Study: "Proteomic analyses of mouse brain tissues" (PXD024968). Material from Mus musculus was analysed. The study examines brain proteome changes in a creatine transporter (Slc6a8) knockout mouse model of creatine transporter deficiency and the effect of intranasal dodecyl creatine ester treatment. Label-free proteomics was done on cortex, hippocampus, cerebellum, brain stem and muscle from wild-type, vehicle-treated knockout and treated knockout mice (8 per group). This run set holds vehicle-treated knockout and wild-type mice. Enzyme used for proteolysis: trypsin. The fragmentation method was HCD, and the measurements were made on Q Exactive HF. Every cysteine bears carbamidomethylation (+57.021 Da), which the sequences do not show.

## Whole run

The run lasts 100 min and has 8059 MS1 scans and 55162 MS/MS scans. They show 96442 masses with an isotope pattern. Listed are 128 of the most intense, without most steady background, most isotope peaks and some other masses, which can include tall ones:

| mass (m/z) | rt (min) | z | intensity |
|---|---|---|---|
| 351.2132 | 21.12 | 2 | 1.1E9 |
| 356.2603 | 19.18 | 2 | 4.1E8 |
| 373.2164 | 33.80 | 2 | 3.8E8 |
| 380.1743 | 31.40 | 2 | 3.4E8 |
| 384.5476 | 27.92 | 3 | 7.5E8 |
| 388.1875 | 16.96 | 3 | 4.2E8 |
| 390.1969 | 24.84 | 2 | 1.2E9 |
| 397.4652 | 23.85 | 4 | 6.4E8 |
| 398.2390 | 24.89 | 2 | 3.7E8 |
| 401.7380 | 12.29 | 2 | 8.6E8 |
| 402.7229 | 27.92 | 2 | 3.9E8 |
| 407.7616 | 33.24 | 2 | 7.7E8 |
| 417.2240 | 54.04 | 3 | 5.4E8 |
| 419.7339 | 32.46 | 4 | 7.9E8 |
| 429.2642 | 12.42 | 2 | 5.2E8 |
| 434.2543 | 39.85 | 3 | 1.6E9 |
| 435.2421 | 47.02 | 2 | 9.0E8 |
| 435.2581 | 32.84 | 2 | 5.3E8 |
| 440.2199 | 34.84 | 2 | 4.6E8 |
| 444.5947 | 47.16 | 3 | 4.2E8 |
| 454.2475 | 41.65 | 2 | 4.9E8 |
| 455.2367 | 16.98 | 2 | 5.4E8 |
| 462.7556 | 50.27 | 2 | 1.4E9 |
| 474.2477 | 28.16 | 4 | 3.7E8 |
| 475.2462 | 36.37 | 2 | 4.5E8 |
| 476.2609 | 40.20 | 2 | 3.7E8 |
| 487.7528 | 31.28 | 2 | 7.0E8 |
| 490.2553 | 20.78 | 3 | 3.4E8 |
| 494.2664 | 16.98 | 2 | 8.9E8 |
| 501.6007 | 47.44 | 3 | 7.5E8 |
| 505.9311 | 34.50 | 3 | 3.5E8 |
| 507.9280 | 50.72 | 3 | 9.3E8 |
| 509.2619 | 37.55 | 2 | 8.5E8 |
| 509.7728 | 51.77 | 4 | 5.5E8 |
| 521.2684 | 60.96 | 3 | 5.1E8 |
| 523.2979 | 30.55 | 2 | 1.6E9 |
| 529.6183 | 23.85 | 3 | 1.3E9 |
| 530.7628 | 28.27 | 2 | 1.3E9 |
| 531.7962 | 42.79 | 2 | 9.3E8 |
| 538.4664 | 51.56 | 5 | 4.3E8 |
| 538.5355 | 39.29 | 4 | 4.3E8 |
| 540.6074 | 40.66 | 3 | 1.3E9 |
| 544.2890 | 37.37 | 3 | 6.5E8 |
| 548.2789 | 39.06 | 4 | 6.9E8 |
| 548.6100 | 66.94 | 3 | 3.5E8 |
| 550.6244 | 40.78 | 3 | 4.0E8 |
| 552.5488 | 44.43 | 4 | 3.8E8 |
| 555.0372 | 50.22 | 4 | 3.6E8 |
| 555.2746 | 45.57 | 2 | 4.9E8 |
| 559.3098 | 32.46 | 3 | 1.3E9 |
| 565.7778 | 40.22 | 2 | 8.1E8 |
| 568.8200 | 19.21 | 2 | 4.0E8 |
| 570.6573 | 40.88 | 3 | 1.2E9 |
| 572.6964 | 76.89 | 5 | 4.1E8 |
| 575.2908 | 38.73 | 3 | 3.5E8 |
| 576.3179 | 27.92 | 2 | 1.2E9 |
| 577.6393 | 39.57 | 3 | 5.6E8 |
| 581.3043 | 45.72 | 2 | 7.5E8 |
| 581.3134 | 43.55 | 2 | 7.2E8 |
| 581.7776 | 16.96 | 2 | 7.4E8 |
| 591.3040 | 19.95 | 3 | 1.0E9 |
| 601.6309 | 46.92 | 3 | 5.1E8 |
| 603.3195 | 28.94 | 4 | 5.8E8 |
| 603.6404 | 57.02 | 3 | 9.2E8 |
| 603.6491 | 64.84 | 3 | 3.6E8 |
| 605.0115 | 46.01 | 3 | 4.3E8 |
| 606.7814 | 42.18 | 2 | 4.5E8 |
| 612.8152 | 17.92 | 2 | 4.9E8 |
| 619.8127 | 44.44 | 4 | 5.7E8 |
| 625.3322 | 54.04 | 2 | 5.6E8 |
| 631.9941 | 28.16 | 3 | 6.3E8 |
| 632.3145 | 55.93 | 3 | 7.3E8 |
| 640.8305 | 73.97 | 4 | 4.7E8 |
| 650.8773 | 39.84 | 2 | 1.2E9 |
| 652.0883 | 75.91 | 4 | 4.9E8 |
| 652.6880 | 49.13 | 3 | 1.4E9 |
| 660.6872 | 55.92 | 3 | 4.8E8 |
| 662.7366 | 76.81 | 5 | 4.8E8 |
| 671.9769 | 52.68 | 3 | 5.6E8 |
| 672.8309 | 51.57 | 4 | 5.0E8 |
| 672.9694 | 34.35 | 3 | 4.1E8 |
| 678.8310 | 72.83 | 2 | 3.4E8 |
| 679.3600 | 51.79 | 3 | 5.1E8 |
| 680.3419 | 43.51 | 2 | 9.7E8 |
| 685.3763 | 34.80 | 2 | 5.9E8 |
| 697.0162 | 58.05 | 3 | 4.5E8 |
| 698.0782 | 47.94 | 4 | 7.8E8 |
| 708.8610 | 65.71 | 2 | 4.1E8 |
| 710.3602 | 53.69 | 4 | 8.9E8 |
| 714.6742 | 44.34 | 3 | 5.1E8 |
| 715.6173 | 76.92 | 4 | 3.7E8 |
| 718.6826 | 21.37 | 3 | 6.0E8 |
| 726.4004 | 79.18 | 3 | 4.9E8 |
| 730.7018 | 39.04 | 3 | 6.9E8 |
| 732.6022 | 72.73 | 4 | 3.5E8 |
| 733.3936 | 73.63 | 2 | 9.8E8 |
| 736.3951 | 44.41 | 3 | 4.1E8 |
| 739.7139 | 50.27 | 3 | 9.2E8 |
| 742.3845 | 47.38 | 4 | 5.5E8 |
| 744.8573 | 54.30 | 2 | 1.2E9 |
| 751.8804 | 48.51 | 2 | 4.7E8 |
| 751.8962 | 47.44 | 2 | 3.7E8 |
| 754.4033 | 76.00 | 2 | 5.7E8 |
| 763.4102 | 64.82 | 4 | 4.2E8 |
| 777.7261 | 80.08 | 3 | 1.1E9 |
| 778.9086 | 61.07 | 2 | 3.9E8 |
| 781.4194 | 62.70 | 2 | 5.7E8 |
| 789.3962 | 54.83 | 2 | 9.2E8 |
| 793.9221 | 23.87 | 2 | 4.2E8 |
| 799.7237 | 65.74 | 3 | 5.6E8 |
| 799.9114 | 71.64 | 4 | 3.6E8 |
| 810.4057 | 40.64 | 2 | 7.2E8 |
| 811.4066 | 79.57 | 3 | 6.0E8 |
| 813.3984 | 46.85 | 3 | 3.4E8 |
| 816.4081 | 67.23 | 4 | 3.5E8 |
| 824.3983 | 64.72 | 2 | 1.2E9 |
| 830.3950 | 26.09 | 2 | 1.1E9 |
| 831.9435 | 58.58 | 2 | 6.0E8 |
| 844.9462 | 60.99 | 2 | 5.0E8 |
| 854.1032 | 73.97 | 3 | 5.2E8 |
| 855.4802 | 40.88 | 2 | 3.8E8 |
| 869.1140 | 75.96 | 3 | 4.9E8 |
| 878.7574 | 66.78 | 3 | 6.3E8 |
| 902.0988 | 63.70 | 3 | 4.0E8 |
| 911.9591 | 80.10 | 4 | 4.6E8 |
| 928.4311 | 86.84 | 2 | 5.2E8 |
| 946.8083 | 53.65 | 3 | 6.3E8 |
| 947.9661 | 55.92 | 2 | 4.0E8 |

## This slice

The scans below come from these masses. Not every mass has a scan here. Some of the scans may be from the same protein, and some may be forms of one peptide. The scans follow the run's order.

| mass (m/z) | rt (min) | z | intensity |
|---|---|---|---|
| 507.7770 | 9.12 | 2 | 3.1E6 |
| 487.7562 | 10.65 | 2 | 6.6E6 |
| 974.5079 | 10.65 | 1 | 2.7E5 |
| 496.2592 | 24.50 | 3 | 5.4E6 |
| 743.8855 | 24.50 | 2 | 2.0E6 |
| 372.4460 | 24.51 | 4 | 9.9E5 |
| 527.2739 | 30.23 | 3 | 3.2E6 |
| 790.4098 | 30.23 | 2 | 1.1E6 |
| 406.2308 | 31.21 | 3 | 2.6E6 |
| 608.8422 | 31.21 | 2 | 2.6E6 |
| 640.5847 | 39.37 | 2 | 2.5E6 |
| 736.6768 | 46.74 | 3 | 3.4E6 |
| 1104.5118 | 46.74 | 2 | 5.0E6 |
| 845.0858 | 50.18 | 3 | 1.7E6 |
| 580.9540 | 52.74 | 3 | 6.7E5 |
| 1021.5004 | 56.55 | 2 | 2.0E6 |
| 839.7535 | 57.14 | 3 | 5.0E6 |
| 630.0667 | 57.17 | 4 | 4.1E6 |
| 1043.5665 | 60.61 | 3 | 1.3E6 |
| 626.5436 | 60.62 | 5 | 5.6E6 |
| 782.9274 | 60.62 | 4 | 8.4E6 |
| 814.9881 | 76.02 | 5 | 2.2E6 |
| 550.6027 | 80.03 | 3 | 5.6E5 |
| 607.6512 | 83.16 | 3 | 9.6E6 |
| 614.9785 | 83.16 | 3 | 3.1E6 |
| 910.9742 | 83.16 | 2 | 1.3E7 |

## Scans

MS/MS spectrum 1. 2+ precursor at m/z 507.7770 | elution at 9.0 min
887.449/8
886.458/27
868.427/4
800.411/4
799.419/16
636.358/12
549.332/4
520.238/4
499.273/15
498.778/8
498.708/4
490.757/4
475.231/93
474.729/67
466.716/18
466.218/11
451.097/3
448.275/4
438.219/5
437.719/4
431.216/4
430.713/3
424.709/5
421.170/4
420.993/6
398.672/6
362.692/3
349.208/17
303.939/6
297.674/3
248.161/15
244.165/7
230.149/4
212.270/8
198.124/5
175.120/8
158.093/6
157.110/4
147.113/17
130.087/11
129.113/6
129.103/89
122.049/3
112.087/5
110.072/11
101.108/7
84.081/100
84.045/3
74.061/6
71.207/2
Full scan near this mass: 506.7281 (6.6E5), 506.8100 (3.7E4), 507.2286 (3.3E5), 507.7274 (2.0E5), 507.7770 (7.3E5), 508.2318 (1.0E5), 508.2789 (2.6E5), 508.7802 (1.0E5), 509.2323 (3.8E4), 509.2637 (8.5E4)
Assignment: KSYSTVTTK
Confidence: 99%
Ion assignments:
m/z 84.081: immonium K-17
m/z 129.103: y1-18
m/z 886.458: y8
m/z 349.208: y3
m/z 147.113: y1
m/z 799.419: y7
m/z 248.161: y2
m/z 499.273: prec-17^2
m/z 636.358: y6
m/z 130.087: y1-17
m/z 498.778: prec-18^2
m/z 101.108: a1
m/z 74.061: immonium T
m/z 198.124: b2-18
m/z 868.427: b8
m/z 448.275: y4
m/z 230.149: y2-18
m/z 549.332: y5

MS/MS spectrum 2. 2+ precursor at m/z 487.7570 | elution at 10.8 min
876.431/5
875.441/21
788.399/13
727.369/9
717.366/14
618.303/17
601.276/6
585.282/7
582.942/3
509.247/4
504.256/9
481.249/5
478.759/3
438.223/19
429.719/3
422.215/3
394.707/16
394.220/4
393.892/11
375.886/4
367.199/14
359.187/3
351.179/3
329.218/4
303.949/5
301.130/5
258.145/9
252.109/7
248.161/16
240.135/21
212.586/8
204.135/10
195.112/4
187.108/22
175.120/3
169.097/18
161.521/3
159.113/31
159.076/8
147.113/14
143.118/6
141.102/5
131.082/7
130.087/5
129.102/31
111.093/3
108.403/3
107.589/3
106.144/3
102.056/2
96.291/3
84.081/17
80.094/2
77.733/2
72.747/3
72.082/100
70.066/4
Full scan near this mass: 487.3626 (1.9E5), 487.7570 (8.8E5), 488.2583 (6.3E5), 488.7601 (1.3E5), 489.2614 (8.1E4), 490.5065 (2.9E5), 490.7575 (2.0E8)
Assignment: VSAVNHYGK
Confidence: 99%
Ion assignments:
m/z 72.082: immonium V
m/z 159.113: a2
m/z 129.102: y1-18
m/z 187.108: b2
m/z 240.135: b3-18
m/z 875.441: y8
m/z 438.223: y8^2
m/z 169.097: b2-18
m/z 84.081: immonium K-17
m/z 618.303: y5
m/z 394.707: y7^2
m/z 367.199: y3
m/z 147.113: y1
m/z 717.366: y6
m/z 788.399: y7
m/z 204.135: y2
m/z 504.256: y4
m/z 258.145: b3
m/z 159.076: int SA
m/z 131.082: int SA-28
m/z 252.109: int NH
m/z 601.276: y5-17
m/z 130.087: y1-17
m/z 301.130: int HY
m/z 351.179: int VNH
m/z 359.187: y6^2
m/z 422.215: int AVNH
m/z 478.759: prec-18^2

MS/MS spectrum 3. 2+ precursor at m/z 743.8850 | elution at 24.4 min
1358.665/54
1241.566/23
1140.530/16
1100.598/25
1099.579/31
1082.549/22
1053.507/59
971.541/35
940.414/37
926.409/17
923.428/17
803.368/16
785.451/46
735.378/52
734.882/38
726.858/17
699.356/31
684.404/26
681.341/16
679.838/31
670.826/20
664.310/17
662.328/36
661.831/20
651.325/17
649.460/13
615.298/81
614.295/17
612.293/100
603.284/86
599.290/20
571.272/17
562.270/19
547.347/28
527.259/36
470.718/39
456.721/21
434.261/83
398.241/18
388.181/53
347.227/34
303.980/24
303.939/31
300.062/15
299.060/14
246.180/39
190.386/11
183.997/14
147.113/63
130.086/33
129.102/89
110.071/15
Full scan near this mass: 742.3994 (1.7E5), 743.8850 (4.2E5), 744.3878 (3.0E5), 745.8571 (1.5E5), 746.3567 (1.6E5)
Assignment: KGSDQWTHISTVK
Confidence: 99%
Ion assignments:
m/z 612.293: b11-18^2
m/z 129.102: y1-18
m/z 434.261: y4
m/z 147.113: y1
m/z 1053.507: b9
m/z 1358.665: y12
m/z 388.181: b4
m/z 735.378: prec-17^2
m/z 785.451: y7
m/z 470.718: b8^2
m/z 246.180: y2
m/z 734.882: prec-18^2
m/z 940.414: b8
m/z 527.259: b9^2
m/z 662.328: b12-17^2
m/z 971.541: y8
m/z 347.227: y3
m/z 130.086: y1-17
m/z 679.838: y12^2
m/z 1099.579: y9
m/z 547.347: y5
m/z 684.404: y6
m/z 1082.549: y9-17
m/z 670.826: b12^2
m/z 661.831: b12-18^2
m/z 599.290: y10-17^2
m/z 562.270: b10-17^2
m/z 651.325: y11^2
m/z 1140.530: b10
m/z 803.368: b7
m/z 110.071: immonium H

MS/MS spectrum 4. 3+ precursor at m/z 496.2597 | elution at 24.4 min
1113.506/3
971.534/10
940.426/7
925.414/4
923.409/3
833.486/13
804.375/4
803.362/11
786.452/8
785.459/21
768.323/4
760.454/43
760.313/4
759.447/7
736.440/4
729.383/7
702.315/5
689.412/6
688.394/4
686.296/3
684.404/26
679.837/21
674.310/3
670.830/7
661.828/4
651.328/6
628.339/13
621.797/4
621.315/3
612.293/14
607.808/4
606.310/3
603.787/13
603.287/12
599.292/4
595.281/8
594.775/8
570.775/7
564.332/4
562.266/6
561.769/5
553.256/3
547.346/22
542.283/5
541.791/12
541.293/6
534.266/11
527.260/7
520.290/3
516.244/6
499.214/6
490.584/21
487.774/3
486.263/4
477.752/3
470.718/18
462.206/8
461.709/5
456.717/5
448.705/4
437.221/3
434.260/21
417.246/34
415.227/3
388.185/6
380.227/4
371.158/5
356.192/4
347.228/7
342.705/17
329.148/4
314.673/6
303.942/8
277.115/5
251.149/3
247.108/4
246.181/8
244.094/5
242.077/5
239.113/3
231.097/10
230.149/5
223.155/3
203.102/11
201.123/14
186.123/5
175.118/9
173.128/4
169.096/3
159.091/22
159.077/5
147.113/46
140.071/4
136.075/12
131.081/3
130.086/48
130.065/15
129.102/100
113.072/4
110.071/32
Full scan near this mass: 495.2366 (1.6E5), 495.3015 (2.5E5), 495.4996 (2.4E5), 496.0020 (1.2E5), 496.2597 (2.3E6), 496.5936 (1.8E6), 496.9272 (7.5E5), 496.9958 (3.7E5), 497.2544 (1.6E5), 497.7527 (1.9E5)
Same neutral mass as scan 3, at another charge and at about the same time. Recurring here: scan 3's y3, y4, y5, y6, y7, y8, y11^2 and y12^2.
Assignment: KGSDQWTHISTVK
Confidence: 99%
Ion assignments:
m/z 129.102: y1-18
m/z 130.086: y1-17
m/z 147.113: y1
m/z 110.071: immonium H
m/z 684.404: y6
m/z 547.346: y5
m/z 159.091: immonium W
m/z 785.459: y7
m/z 434.260: y4
m/z 679.837: y12^2
m/z 490.584: prec-17^3
m/z 470.718: b8^2
m/z 342.705: y6^2
m/z 201.123: int IS
m/z 612.293: b11-18^2
m/z 541.791: y9-17^2
m/z 803.362: b7
m/z 971.534: y8
m/z 246.181: y2
m/z 462.206: b8-17^2
m/z 527.260: b9^2
m/z 347.228: y3
m/z 670.830: b12^2
m/z 940.426: b8
m/z 570.775: b10^2
m/z 516.244: b5
m/z 562.266: b10-17^2
m/z 651.328: y11^2
m/z 541.293: y9-18^2
m/z 388.185: b4
m/z 499.214: b5-17
m/z 186.123: b2
m/z 702.315: b6
m/z 561.769: b10-18^2
m/z 461.709: b8-18^2
m/z 244.094: int DQ
m/z 371.158: b4-17
m/z 486.263: y8^2
m/z 607.808: y10^2
m/z 599.292: y10-17^2
m/z 173.128: int IS-28
m/z 661.828: b12-18^2
m/z 251.149: int HI
m/z 477.752: y8-17^2
m/z 923.409: b8-17
m/z 223.155: int HI-28
m/z 169.096: b2-17
m/z 239.113: int TH

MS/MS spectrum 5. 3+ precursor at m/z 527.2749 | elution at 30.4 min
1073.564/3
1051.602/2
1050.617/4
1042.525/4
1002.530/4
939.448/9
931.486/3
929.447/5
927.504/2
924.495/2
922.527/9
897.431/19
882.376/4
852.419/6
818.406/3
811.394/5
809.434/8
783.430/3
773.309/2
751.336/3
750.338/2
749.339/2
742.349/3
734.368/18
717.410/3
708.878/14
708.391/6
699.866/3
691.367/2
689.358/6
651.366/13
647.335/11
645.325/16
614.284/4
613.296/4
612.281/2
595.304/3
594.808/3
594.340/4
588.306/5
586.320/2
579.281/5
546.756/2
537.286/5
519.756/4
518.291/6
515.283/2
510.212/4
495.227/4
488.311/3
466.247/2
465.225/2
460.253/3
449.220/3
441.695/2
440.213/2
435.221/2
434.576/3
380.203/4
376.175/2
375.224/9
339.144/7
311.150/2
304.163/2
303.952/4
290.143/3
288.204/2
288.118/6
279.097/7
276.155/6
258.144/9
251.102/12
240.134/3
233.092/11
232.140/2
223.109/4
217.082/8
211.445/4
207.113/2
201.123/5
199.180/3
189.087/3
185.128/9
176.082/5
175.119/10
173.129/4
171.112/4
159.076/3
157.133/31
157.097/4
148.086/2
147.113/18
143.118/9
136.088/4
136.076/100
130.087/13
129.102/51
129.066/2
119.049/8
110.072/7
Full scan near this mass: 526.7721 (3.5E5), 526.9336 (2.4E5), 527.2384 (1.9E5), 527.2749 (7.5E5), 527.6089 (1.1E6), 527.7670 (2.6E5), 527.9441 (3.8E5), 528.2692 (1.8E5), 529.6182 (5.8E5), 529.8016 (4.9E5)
Assignment: YDGGHKLTGYIVEK
Confidence: 99%
Ion assignments:
m/z 136.076: immonium Y
m/z 129.102: y1-18
m/z 147.113: y1
m/z 708.878: y13^2
m/z 651.366: y5
m/z 130.087: y1-17
m/z 251.102: a2
m/z 258.144: y2-18
m/z 375.224: y3
m/z 922.527: y8
m/z 809.434: y7
m/z 110.072: immonium H
m/z 279.097: b2
m/z 276.155: y2
m/z 708.391: y6
m/z 929.447: b9
m/z 1050.617: y9
m/z 380.203: int GGHK
m/z 594.340: y10^2
m/z 488.311: y4
m/z 699.866: y13-18^2
m/z 434.576: y12^3
m/z 546.756: b10^2
m/z 465.225: b9^2
m/z 435.221: int LTGY
m/z 691.367: y6-17

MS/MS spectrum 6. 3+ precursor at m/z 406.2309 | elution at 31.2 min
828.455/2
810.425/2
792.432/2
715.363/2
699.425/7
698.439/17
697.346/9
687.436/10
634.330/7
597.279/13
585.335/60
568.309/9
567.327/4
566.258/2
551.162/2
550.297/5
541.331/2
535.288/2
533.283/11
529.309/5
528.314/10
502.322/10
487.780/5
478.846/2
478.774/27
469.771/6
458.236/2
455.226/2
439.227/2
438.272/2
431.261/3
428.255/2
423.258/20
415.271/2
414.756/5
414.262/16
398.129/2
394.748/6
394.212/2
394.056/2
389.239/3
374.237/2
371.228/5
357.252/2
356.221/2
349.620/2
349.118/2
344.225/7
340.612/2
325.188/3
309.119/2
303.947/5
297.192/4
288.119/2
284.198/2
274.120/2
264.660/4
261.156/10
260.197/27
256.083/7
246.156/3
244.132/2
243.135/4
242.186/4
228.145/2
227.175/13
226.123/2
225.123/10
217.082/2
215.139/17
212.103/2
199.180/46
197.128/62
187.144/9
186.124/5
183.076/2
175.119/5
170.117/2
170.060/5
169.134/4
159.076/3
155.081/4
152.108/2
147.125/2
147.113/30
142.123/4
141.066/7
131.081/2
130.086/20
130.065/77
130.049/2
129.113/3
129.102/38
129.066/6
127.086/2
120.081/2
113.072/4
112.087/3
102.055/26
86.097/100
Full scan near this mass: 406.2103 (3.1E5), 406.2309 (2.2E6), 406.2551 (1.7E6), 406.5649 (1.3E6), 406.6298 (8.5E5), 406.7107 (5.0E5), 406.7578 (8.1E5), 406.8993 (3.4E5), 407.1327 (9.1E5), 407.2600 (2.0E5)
Assignment: ELEGTGKLEIK
Confidence: 99%
Ion assignments:
m/z 86.097: immonium L/I
m/z 129.102: y1-18
m/z 147.113: y1
m/z 478.774: y9-18^2
m/z 260.197: y2
m/z 102.055: a1
m/z 423.258: y8^2
m/z 130.086: y1-17
m/z 215.139: a2
m/z 225.123: b2-18
m/z 502.322: y4
m/z 687.436: y6
m/z 697.346: b7-18
m/z 344.225: y6^2
m/z 394.748: y7^2
m/z 487.780: y9^2
m/z 371.228: y3-18
m/z 243.135: b2
m/z 242.186: y2-18
m/z 389.239: y3
m/z 715.363: b7
m/z 828.455: b8
m/z 356.221: int LEI
m/z 288.119: int EGT
Probable co-eluting peptide: ILGPGLNK/2 at m/z 406.26, with b2 227.175, y2 261.156, b3 284.198, y3 374.237, y4 431.261, b5 438.272, y5 528.314, y6 585.335

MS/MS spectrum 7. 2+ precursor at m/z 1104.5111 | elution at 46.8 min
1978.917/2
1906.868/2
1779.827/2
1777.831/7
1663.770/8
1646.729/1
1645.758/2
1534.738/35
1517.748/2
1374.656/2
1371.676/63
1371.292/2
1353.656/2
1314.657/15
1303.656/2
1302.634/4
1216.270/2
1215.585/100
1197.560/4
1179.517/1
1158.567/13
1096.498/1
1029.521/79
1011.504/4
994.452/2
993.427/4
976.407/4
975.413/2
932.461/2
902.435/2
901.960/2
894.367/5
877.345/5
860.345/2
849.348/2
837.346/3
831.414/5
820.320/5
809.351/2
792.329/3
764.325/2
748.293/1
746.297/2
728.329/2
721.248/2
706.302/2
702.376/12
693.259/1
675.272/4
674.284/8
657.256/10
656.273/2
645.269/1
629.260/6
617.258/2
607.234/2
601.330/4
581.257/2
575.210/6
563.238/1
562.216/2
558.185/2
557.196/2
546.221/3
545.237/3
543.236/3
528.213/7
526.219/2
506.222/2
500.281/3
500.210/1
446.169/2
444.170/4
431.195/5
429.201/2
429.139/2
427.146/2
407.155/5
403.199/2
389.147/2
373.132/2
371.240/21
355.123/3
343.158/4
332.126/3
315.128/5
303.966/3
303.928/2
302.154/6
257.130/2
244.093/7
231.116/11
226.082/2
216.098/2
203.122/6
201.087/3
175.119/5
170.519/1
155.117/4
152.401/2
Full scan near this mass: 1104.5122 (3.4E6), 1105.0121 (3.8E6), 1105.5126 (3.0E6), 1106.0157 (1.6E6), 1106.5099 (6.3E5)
Assignment: VMAENEYGVGEPTETTEPVR
Confidence: 99%
Ion assignments:
m/z 1215.585: y11
m/z 1029.521: y9
m/z 1371.676: y13
m/z 1534.738: y14
m/z 371.240: y3
m/z 1314.657: y12
m/z 1158.567: y10
m/z 702.376: y6
m/z 231.116: b2
m/z 657.256: b6-17
m/z 1663.770: y15
m/z 674.284: b6
m/z 1777.831: y16
m/z 244.093: int EN
m/z 528.213: b5-17
m/z 203.122: a2
m/z 302.154: b3
m/z 315.128: int AEN
m/z 877.345: b8-17
m/z 894.367: b8
m/z 820.320: b7-17
m/z 175.119: y1
m/z 831.414: y7
m/z 407.155: int NEY
m/z 431.195: b4
m/z 444.170: int AENE
m/z 1197.560: y11-18
m/z 601.330: y5
m/z 976.407: b9-17
m/z 993.427: b9
m/z 1011.504: y9-18
m/z 332.126: int MAE
m/z 500.281: y4
m/z 545.237: b5
m/z 201.087: int AE
m/z 837.346: b7
m/z 355.123: int ENE-18
m/z 389.147: int NEY-18
m/z 446.169: int MAEN
m/z 373.132: int ENE
m/z 656.273: b6-18
m/z 226.082: int EN-18
m/z 403.199: a4
m/z 809.351: a7
m/z 1645.758: y15-18
m/z 1906.868: y17
m/z 1353.656: y13-18
m/z 932.461: y8
m/z 216.098: int EN-28
m/z 975.413: b9-18
m/z 429.201: int PTET
m/z 1646.729: y15-17
m/z 1179.517: b11

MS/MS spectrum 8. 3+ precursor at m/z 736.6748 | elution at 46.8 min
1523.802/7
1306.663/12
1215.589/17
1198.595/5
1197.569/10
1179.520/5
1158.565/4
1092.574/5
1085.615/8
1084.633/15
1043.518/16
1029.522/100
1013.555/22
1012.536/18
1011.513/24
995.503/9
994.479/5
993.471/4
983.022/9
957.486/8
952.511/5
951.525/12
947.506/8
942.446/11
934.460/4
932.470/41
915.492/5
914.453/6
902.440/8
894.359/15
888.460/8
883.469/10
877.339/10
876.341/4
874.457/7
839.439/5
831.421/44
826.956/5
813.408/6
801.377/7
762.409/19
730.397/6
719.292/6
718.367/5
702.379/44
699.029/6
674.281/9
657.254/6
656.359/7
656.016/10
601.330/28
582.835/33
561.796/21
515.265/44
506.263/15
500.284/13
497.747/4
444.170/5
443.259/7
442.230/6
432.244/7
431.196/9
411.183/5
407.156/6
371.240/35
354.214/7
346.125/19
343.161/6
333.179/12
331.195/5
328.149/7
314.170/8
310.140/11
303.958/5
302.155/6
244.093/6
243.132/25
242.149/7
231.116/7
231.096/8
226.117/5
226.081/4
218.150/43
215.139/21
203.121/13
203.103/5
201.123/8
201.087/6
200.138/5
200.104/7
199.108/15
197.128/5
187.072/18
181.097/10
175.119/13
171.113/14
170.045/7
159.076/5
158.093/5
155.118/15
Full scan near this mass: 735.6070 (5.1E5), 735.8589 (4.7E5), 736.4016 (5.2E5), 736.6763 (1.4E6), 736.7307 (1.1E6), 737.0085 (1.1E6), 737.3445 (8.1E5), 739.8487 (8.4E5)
Same neutral mass as scan 7, at another charge and at about the same time. The peaks in common include that scan's y4, y5, y6, y7, y8, y9, y10 and y11.
Assignment: VMAENEYGVGEPTETTEPVR
Confidence: 99%
Ion assignments:
m/z 1029.522: y9
m/z 515.265: y9^2
m/z 831.421: y7
m/z 702.379: y6
m/z 932.470: y8
m/z 371.240: y3
m/z 601.330: y5
m/z 1011.513: y9-18
m/z 187.072: int GE
m/z 1215.589: y11
m/z 506.263: y9-18^2
m/z 199.108: int PT
m/z 894.359: b8
m/z 171.113: int PT-28
m/z 500.284: y4
m/z 203.121: a2
m/z 175.119: y1
m/z 310.140: int EPT-18
m/z 877.339: b8-17
m/z 1197.569: y11-18
m/z 181.097: int PT-18
m/z 674.281: b6
m/z 431.196: b4
m/z 231.096: int TE
m/z 231.116: b2
m/z 328.149: int EPT
m/z 354.214: y3-17
m/z 813.408: y7-18
m/z 407.156: int NEY
m/z 343.161: int GVGE
m/z 302.155: b3
m/z 201.087: int AE
m/z 244.093: int EN
m/z 914.453: y8-18
m/z 657.254: b6-17
m/z 203.103: int TT
m/z 159.076: int GE-28
m/z 197.128: int PV
m/z 444.170: int AENE
m/z 158.093: y1-17
m/z 1158.565: y10
m/z 226.081: int EN-18

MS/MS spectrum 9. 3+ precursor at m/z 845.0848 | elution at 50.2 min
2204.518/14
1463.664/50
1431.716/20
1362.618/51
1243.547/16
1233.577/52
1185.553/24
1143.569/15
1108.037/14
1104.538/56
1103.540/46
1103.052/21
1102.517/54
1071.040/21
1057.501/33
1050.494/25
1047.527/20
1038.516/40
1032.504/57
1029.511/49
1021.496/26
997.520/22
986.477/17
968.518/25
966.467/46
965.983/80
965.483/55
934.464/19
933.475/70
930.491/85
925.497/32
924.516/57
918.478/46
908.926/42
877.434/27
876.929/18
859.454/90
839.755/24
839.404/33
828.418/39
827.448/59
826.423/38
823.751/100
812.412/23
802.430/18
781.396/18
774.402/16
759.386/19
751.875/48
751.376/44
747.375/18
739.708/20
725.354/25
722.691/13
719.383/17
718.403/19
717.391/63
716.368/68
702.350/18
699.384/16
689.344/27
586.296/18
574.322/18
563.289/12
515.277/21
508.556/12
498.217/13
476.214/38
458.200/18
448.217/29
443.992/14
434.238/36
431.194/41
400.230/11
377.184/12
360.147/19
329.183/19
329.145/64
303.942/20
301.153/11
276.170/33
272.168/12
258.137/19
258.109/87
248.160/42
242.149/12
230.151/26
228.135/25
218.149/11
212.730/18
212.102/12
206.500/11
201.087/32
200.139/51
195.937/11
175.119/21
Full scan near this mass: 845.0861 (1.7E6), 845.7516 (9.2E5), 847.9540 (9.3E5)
Assignment: AGEAFKLEADVSGRPPPTM[Oxidation]EWTK
Confidence: 90%
Ion assignments:
m/z 823.751: prec-64^3
m/z 258.109: b3
m/z 965.983: y17^2 13C
m/z 933.475: y17-64^2
m/z 716.368: b14^2
m/z 329.145: b4
m/z 717.391: b7
m/z 1032.504: b10
m/z 965.483: y17^2
m/z 1102.517: y9
m/z 1029.511: y18^2
m/z 751.875: y13^2 13C
m/z 751.376: y13^2
m/z 248.160: y2
m/z 908.926: y16^2
m/z 828.418: b8-18
m/z 476.214: b5
m/z 434.238: y3
m/z 839.404: prec-17^3
m/z 448.217: a5
m/z 877.434: y16-64^2 13C
m/z 230.151: y2-18
m/z 1050.494: b20^2
m/z 1185.553: b22-17^2
m/z 997.520: y18-64^2
m/z 1103.052: y19^2
m/z 1431.716: b14
m/z 759.386: y20^3
m/z 458.200: b5-18
m/z 586.296: b6-18
m/z 876.929: y16-64^2
m/z 699.384: b7-18
m/z 1143.569: b21^2
m/z 563.289: y4
m/z 400.230: int VSGR

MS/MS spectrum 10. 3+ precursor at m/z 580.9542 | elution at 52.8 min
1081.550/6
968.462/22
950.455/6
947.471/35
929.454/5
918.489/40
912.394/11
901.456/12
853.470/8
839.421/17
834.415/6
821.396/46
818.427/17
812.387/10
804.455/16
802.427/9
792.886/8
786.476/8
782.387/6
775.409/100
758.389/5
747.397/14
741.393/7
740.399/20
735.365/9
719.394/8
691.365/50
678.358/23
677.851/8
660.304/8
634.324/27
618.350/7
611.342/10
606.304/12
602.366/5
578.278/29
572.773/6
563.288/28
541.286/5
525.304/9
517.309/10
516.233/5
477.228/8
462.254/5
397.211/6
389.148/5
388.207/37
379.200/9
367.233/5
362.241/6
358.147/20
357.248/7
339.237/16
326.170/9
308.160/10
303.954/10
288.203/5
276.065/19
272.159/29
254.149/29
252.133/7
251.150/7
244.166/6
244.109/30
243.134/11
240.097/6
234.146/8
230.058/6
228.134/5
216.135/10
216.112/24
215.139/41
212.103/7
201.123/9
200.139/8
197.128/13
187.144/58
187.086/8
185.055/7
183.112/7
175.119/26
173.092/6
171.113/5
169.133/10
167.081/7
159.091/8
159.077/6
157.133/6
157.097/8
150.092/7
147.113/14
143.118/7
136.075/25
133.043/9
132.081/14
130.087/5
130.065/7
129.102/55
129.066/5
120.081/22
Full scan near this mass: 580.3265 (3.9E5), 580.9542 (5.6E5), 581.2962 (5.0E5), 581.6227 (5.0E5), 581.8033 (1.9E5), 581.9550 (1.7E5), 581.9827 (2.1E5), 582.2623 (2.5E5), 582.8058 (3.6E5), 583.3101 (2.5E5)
Assignment: VGDDAWIKDTTGTALR with a sodium ion in place of a proton (+21.982 Da); the site is not settled
Confidence: 40%
Ion assignments:
m/z 129.102: a2
m/z 821.396: y15^2
m/z 175.119: y1
m/z 517.309: y5
m/z 812.387: y15-18^2
m/z 735.365: y13^2
m/z 159.091: immonium W
m/z 792.886: y14^2
m/z 157.097: b2
m/z 719.394: y7
m/z 677.851: y12^2
m/z 618.350: y6
m/z 288.203: y2

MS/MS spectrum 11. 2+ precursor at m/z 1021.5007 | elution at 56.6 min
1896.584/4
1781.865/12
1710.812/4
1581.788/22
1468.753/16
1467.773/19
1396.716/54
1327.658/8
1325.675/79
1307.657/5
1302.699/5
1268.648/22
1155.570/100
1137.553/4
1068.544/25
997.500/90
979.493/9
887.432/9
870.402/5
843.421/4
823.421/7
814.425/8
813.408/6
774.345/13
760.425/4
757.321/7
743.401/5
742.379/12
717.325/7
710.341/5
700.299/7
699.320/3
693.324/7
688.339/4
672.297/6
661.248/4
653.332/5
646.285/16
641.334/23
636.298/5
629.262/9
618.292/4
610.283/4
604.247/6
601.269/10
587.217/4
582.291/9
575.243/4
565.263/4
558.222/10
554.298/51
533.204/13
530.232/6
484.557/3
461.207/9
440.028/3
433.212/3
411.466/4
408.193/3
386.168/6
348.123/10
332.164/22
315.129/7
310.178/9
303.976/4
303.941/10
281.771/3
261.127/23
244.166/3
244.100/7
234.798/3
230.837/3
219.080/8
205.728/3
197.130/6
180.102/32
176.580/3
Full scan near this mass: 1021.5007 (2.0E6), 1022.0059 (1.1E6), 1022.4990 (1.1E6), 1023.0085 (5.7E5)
Assignment: IM[Oxidation]AENAAGISAPSATSPFYK
Confidence: 99%
Ion assignments:
m/z 1155.570: y11
m/z 997.500: y9
m/z 1325.675: y13
m/z 1396.716: y14
m/z 554.298: y4
m/z 1068.544: y10
m/z 641.334: y5
m/z 261.127: b2
m/z 1268.648: y12
m/z 1581.788: y16
m/z 332.164: b3
m/z 1467.773: y15
m/z 646.285: b6
m/z 774.345: b8
m/z 742.379: y6
m/z 1781.865: y18
m/z 348.123: int M[Oxidation]AE
m/z 558.222: b5-17
m/z 461.207: b4
m/z 887.432: b9
m/z 582.291: b6-64
m/z 629.262: b6-17
m/z 979.493: y9-18
m/z 310.178: y2
m/z 219.080: int M[Oxidation]A
m/z 315.129: int AEN
m/z 757.321: b8-17
m/z 700.299: b7-17
m/z 717.325: b7
m/z 813.408: y7
m/z 197.130: b2-64
m/z 386.168: int AENA
m/z 1307.657: y13-18
m/z 870.402: b9-17
m/z 1137.553: y11-18
m/z 575.243: b5
m/z 618.292: a6
m/z 1710.812: y17
m/z 408.193: int PFY
m/z 699.320: b7-18
m/z 433.212: a4

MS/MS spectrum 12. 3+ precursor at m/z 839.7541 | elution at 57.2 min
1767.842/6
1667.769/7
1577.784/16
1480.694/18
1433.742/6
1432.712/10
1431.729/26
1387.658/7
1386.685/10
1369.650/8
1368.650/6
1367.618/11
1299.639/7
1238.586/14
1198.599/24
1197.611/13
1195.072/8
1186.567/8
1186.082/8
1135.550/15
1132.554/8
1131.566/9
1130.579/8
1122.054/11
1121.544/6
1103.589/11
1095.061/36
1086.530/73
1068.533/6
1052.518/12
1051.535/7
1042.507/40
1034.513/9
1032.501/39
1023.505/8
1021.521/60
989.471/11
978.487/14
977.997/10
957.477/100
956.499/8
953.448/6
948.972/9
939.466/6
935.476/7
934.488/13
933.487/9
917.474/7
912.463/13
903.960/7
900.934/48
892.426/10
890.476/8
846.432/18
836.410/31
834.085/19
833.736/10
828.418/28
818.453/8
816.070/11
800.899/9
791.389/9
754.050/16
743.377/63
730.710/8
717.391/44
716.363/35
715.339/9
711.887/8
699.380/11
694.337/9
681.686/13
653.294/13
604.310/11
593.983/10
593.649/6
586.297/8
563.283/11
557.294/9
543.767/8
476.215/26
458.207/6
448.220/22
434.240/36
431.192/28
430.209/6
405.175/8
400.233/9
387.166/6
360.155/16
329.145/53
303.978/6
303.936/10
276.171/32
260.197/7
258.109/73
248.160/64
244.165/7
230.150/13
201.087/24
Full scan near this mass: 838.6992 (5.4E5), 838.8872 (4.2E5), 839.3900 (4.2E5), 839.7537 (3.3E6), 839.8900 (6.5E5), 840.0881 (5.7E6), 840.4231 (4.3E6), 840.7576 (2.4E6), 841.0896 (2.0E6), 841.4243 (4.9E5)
Against scan 9, the neutral mass is about 15.99 Da lighter. The peaks in common include scan 9's b5, b7, b10, b14, b14^2, y2, y3 and y4. Shifted by that mass, divided by the ion's charge: that scan's b20^2 to 1042.507, b21^2 to 1135.550, y9 to 1086.530, y13^2 to 743.377, y16^2 to 900.934.
Assignment: AGEAFKLEADVSGRPPPTMEWTK
Confidence: 99%
Ion assignments:
m/z 957.477: y17^2
m/z 1086.530: y9
m/z 258.109: b3
m/z 248.160: y2
m/z 743.377: y13^2
m/z 1021.521: y18^2
m/z 329.145: b4
m/z 900.934: y16^2
m/z 717.391: b7
m/z 1042.507: b20^2
m/z 1032.501: b10
m/z 434.240: y3
m/z 1095.061: y19^2
m/z 716.363: b14^2
m/z 276.171: int FK
m/z 836.410: y15^2
m/z 828.418: b8-18
m/z 476.215: b5
m/z 1431.729: b14
m/z 201.087: int EA
m/z 448.220: a5
m/z 834.085: prec-17^3
m/z 846.432: b8
m/z 754.050: y20^3
m/z 1135.550: b21^2
m/z 230.150: y2-18
m/z 912.463: b18^2
m/z 653.294: int PPPTME
m/z 816.070: y22^3
m/z 699.380: b7-18
m/z 989.471: y8
m/z 1122.054: y20-17^2
m/z 604.310: b6
m/z 563.283: y4
m/z 977.997: b19^2
m/z 892.426: y7
m/z 833.736: prec-18^3
m/z 1386.685: y12
m/z 800.899: y14^2
m/z 1131.566: b11
m/z 400.233: int VSGR
m/z 948.972: y17-17^2
m/z 1186.082: b22^2
m/z 586.297: b6-18
m/z 1186.567: y21-17^2
m/z 1130.579: y20^2
m/z 1369.650: y12-17
m/z 405.175: int GEAF
m/z 543.767: y9^2
m/z 903.960: b18-17^2
m/z 1299.639: y11
m/z 917.474: b9
m/z 1068.533: y9-18
m/z 458.207: b5-18

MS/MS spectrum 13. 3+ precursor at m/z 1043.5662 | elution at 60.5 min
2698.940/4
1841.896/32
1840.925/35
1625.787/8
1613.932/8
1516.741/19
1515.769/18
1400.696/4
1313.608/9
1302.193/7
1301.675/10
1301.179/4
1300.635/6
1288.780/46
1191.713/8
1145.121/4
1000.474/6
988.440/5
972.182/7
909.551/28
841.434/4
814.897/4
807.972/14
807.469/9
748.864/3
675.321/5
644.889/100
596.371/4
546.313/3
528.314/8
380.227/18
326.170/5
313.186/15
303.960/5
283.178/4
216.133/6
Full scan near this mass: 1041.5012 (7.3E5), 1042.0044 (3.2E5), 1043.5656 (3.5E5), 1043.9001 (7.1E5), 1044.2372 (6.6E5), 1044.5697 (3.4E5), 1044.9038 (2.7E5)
Assignment: SKPSKPSEPMFALDPIDPPGKPVPLNITR
Confidence: 90%
Ion assignments:
m/z 644.889: y12^2
m/z 1288.780: y12
m/z 1840.925: b17
m/z 909.551: y8
m/z 1515.769: b14
m/z 380.227: int PPGK
m/z 313.186: b3
m/z 807.972: y15^2 13C
m/z 1301.675: y24^2 13C
m/z 807.469: y15^2
m/z 1191.713: y11
m/z 1613.932: y15
m/z 528.314: b5
m/z 216.133: b2
m/z 326.170: int LDP
m/z 675.321: int PMFALD
m/z 1301.179: y24^2
m/z 596.371: y11^2
m/z 283.178: int PGK
m/z 841.434: b8

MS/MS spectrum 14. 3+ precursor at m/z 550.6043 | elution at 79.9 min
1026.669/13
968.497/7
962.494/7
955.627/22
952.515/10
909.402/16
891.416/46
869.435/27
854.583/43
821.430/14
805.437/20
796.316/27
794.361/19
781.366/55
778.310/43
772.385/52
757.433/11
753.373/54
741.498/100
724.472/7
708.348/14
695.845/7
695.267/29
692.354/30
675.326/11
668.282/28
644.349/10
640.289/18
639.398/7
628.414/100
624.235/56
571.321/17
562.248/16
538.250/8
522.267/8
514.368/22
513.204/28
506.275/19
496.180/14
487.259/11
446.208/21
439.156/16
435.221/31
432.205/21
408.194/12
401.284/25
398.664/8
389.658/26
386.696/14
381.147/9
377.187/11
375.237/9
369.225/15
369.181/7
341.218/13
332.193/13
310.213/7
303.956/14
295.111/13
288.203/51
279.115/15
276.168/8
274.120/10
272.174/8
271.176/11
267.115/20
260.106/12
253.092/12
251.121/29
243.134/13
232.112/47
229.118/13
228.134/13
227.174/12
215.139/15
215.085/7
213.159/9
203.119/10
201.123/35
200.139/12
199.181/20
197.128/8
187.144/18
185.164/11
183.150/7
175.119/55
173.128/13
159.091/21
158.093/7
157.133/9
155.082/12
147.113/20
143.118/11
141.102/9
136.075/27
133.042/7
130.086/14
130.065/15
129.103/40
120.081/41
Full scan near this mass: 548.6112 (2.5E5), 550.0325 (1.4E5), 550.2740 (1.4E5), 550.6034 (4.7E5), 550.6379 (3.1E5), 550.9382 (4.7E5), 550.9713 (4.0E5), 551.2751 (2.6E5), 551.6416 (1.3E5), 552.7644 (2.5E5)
Assignment: unidentified

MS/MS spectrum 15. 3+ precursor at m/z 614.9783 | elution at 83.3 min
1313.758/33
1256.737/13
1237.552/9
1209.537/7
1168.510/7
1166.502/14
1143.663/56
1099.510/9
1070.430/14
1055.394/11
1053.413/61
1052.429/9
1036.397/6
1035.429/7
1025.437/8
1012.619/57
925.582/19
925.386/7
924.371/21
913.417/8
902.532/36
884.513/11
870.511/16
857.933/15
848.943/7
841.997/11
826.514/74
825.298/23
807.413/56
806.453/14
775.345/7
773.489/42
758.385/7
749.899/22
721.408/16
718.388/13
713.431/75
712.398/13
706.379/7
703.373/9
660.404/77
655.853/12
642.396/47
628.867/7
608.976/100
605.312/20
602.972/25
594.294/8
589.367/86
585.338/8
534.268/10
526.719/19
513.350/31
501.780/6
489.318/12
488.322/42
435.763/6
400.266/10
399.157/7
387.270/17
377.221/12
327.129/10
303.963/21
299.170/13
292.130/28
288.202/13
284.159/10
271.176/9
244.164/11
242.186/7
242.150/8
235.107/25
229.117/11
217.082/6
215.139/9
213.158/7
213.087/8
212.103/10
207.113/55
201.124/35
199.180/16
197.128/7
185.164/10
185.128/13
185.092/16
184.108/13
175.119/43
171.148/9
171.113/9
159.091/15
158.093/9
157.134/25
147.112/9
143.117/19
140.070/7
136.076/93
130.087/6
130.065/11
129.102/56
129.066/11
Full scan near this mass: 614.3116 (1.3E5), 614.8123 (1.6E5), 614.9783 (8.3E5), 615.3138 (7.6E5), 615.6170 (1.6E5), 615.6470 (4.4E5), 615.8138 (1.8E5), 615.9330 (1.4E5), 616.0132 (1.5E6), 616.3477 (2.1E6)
Assignment: QTDSTTWVELATTVIR + a sodium ion in place of a proton (+21.982 Da) (site open)
Confidence: 90%
Ion assignments:
m/z 608.976: prec-18^3
m/z 589.367: y5
m/z 660.404: y6
m/z 1053.413: b9-17
m/z 807.413: y14^2
m/z 642.396: y6-18
m/z 175.119: y1
m/z 773.489: y7
m/z 488.322: y4
m/z 749.899: y13^2
m/z 387.270: y3
m/z 857.933: y15^2
m/z 159.091: immonium W
m/z 1070.430: b9
m/z 1166.502: b10-17
m/z 288.202: y2
m/z 655.853: y11^2
m/z 327.129: b3-18
m/z 212.103: b2-18
m/z 158.093: y1-17
m/z 1237.552: b11-17
m/z 1052.429: b9-18
m/z 271.176: y2-17
m/z 213.087: b2-17
m/z 706.379: y12^2

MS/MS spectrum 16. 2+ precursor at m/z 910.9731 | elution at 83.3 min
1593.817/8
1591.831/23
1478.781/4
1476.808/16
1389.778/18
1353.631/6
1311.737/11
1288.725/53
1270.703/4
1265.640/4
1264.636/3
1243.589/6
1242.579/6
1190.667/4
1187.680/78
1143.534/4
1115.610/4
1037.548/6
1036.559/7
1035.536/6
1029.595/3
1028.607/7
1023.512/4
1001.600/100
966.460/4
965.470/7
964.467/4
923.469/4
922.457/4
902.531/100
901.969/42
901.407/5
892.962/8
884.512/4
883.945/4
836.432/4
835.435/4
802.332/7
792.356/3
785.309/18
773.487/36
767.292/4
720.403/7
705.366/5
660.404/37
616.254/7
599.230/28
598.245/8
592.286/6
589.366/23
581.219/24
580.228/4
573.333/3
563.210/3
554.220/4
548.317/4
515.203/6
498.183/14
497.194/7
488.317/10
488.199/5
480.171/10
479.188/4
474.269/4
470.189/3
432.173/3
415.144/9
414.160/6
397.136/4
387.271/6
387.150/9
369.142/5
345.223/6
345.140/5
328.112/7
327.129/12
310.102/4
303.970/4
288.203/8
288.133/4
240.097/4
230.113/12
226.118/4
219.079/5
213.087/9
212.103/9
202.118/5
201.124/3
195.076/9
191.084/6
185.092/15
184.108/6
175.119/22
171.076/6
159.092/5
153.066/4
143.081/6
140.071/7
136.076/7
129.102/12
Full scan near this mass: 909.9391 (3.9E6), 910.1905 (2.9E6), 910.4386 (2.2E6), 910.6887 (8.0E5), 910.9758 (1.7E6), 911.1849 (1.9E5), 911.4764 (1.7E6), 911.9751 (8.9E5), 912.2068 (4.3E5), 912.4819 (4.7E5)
Relative to scan 15, this peptide measures about 21.98 Da lighter. Recurring here: scan 15's y1, y2, y3, y4, y5, y6 and y7.
Assignment: QTDSTTWVELATTVIR
Confidence: 99%
Ion assignments:
m/z 902.531: y8
m/z 1001.600: y9
m/z 1187.680: y10
m/z 1288.725: y11
m/z 901.969: prec-18^2
m/z 660.404: y6
m/z 773.487: y7
m/z 589.366: y5
m/z 1591.831: y14
m/z 175.119: y1
m/z 1389.778: y12
m/z 1476.808: y13
m/z 230.113: b2
m/z 327.129: b3-18
m/z 488.317: y4
m/z 415.144: b4-17
m/z 212.103: b2-18
m/z 213.087: b2-17
m/z 288.203: y2
m/z 616.254: b6-18
m/z 802.332: b7-18
m/z 328.112: b3-17
m/z 387.271: y3
m/z 414.160: b4-18
m/z 202.118: a2
m/z 901.407: b8-18
m/z 159.092: immonium W
m/z 345.140: b3
m/z 288.133: int TW
m/z 884.512: y8-18
m/z 1143.534: b10-18
m/z 201.124: int TV
m/z 432.173: b4

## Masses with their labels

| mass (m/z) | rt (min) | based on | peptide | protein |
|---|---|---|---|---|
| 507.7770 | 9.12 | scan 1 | KSYSTVTTK | Ttn |
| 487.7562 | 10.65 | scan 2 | VSAVNHYGK | Ttn |
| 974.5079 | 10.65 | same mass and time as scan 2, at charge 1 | VSAVNHYGK | Ttn |
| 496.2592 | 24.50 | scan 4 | KGSDQWTHISTVK | Ttn |
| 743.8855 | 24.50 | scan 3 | KGSDQWTHISTVK | Ttn |
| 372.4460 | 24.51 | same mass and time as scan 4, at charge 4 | KGSDQWTHISTVK | Ttn |
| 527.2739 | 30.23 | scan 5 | YDGGHKLTGYIVEK | Ttn |
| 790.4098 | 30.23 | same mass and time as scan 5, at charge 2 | YDGGHKLTGYIVEK | Ttn |
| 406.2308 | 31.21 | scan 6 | ELEGTGKLEIK | Ttn |
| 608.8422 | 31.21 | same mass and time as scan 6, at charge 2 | ELEGTGKLEIK | Ttn |
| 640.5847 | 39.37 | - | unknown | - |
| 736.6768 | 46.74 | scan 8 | VMAENEYGVGEPTETTEPVR | Ttn |
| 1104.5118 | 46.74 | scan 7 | VMAENEYGVGEPTETTEPVR | Ttn |
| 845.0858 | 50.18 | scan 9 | AGEAFKLEADVSGRPPPTM[Oxidation]EWTK | Ttn |
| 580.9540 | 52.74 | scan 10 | VGDDAWIKDTTGTALR and a sodium ion in place of a proton (+21.982 Da), position not fixed by the fragments (only a guess) | Ttn, if the peptide is right |
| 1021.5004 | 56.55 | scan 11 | IM[Oxidation]AENAAGISAPSATSPFYK | Ttn |
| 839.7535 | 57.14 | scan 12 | AGEAFKLEADVSGRPPPTMEWTK | Ttn |
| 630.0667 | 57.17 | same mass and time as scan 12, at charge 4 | AGEAFKLEADVSGRPPPTMEWTK | Ttn |
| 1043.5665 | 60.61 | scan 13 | SKPSKPSEPMFALDPIDPPGKPVPLNITR | Ttn |
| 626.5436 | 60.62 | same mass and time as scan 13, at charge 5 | SKPSKPSEPMFALDPIDPPGKPVPLNITR | Ttn |
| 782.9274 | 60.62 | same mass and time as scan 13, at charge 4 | SKPSKPSEPMFALDPIDPPGKPVPLNITR | Ttn |
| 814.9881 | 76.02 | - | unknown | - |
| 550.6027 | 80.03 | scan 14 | unknown | - |
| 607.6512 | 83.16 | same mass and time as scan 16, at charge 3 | QTDSTTWVELATTVIR | Ttn |
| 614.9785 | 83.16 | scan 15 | QTDSTTWVELATTVIR + a sodium ion in place of a proton (+21.982 Da) (site open) | Ttn |
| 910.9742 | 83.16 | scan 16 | QTDSTTWVELATTVIR | Ttn |

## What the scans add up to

- Scans 1, 2, 3, 4, 5, 6, 7, 8, 9, 11, 12, 13, 15 and 16: 10 peptides of Titin (Ttn, A2ASS6). These scans cover residues 22088-22101, 22335-22343, 22701-22709, 22730-22749, 22795-22807, 22989-23004, 23131-23159, 23264-23286, 23290-23300 and 23518-23537 of its 35213 residues. Scan 10 may belong here too.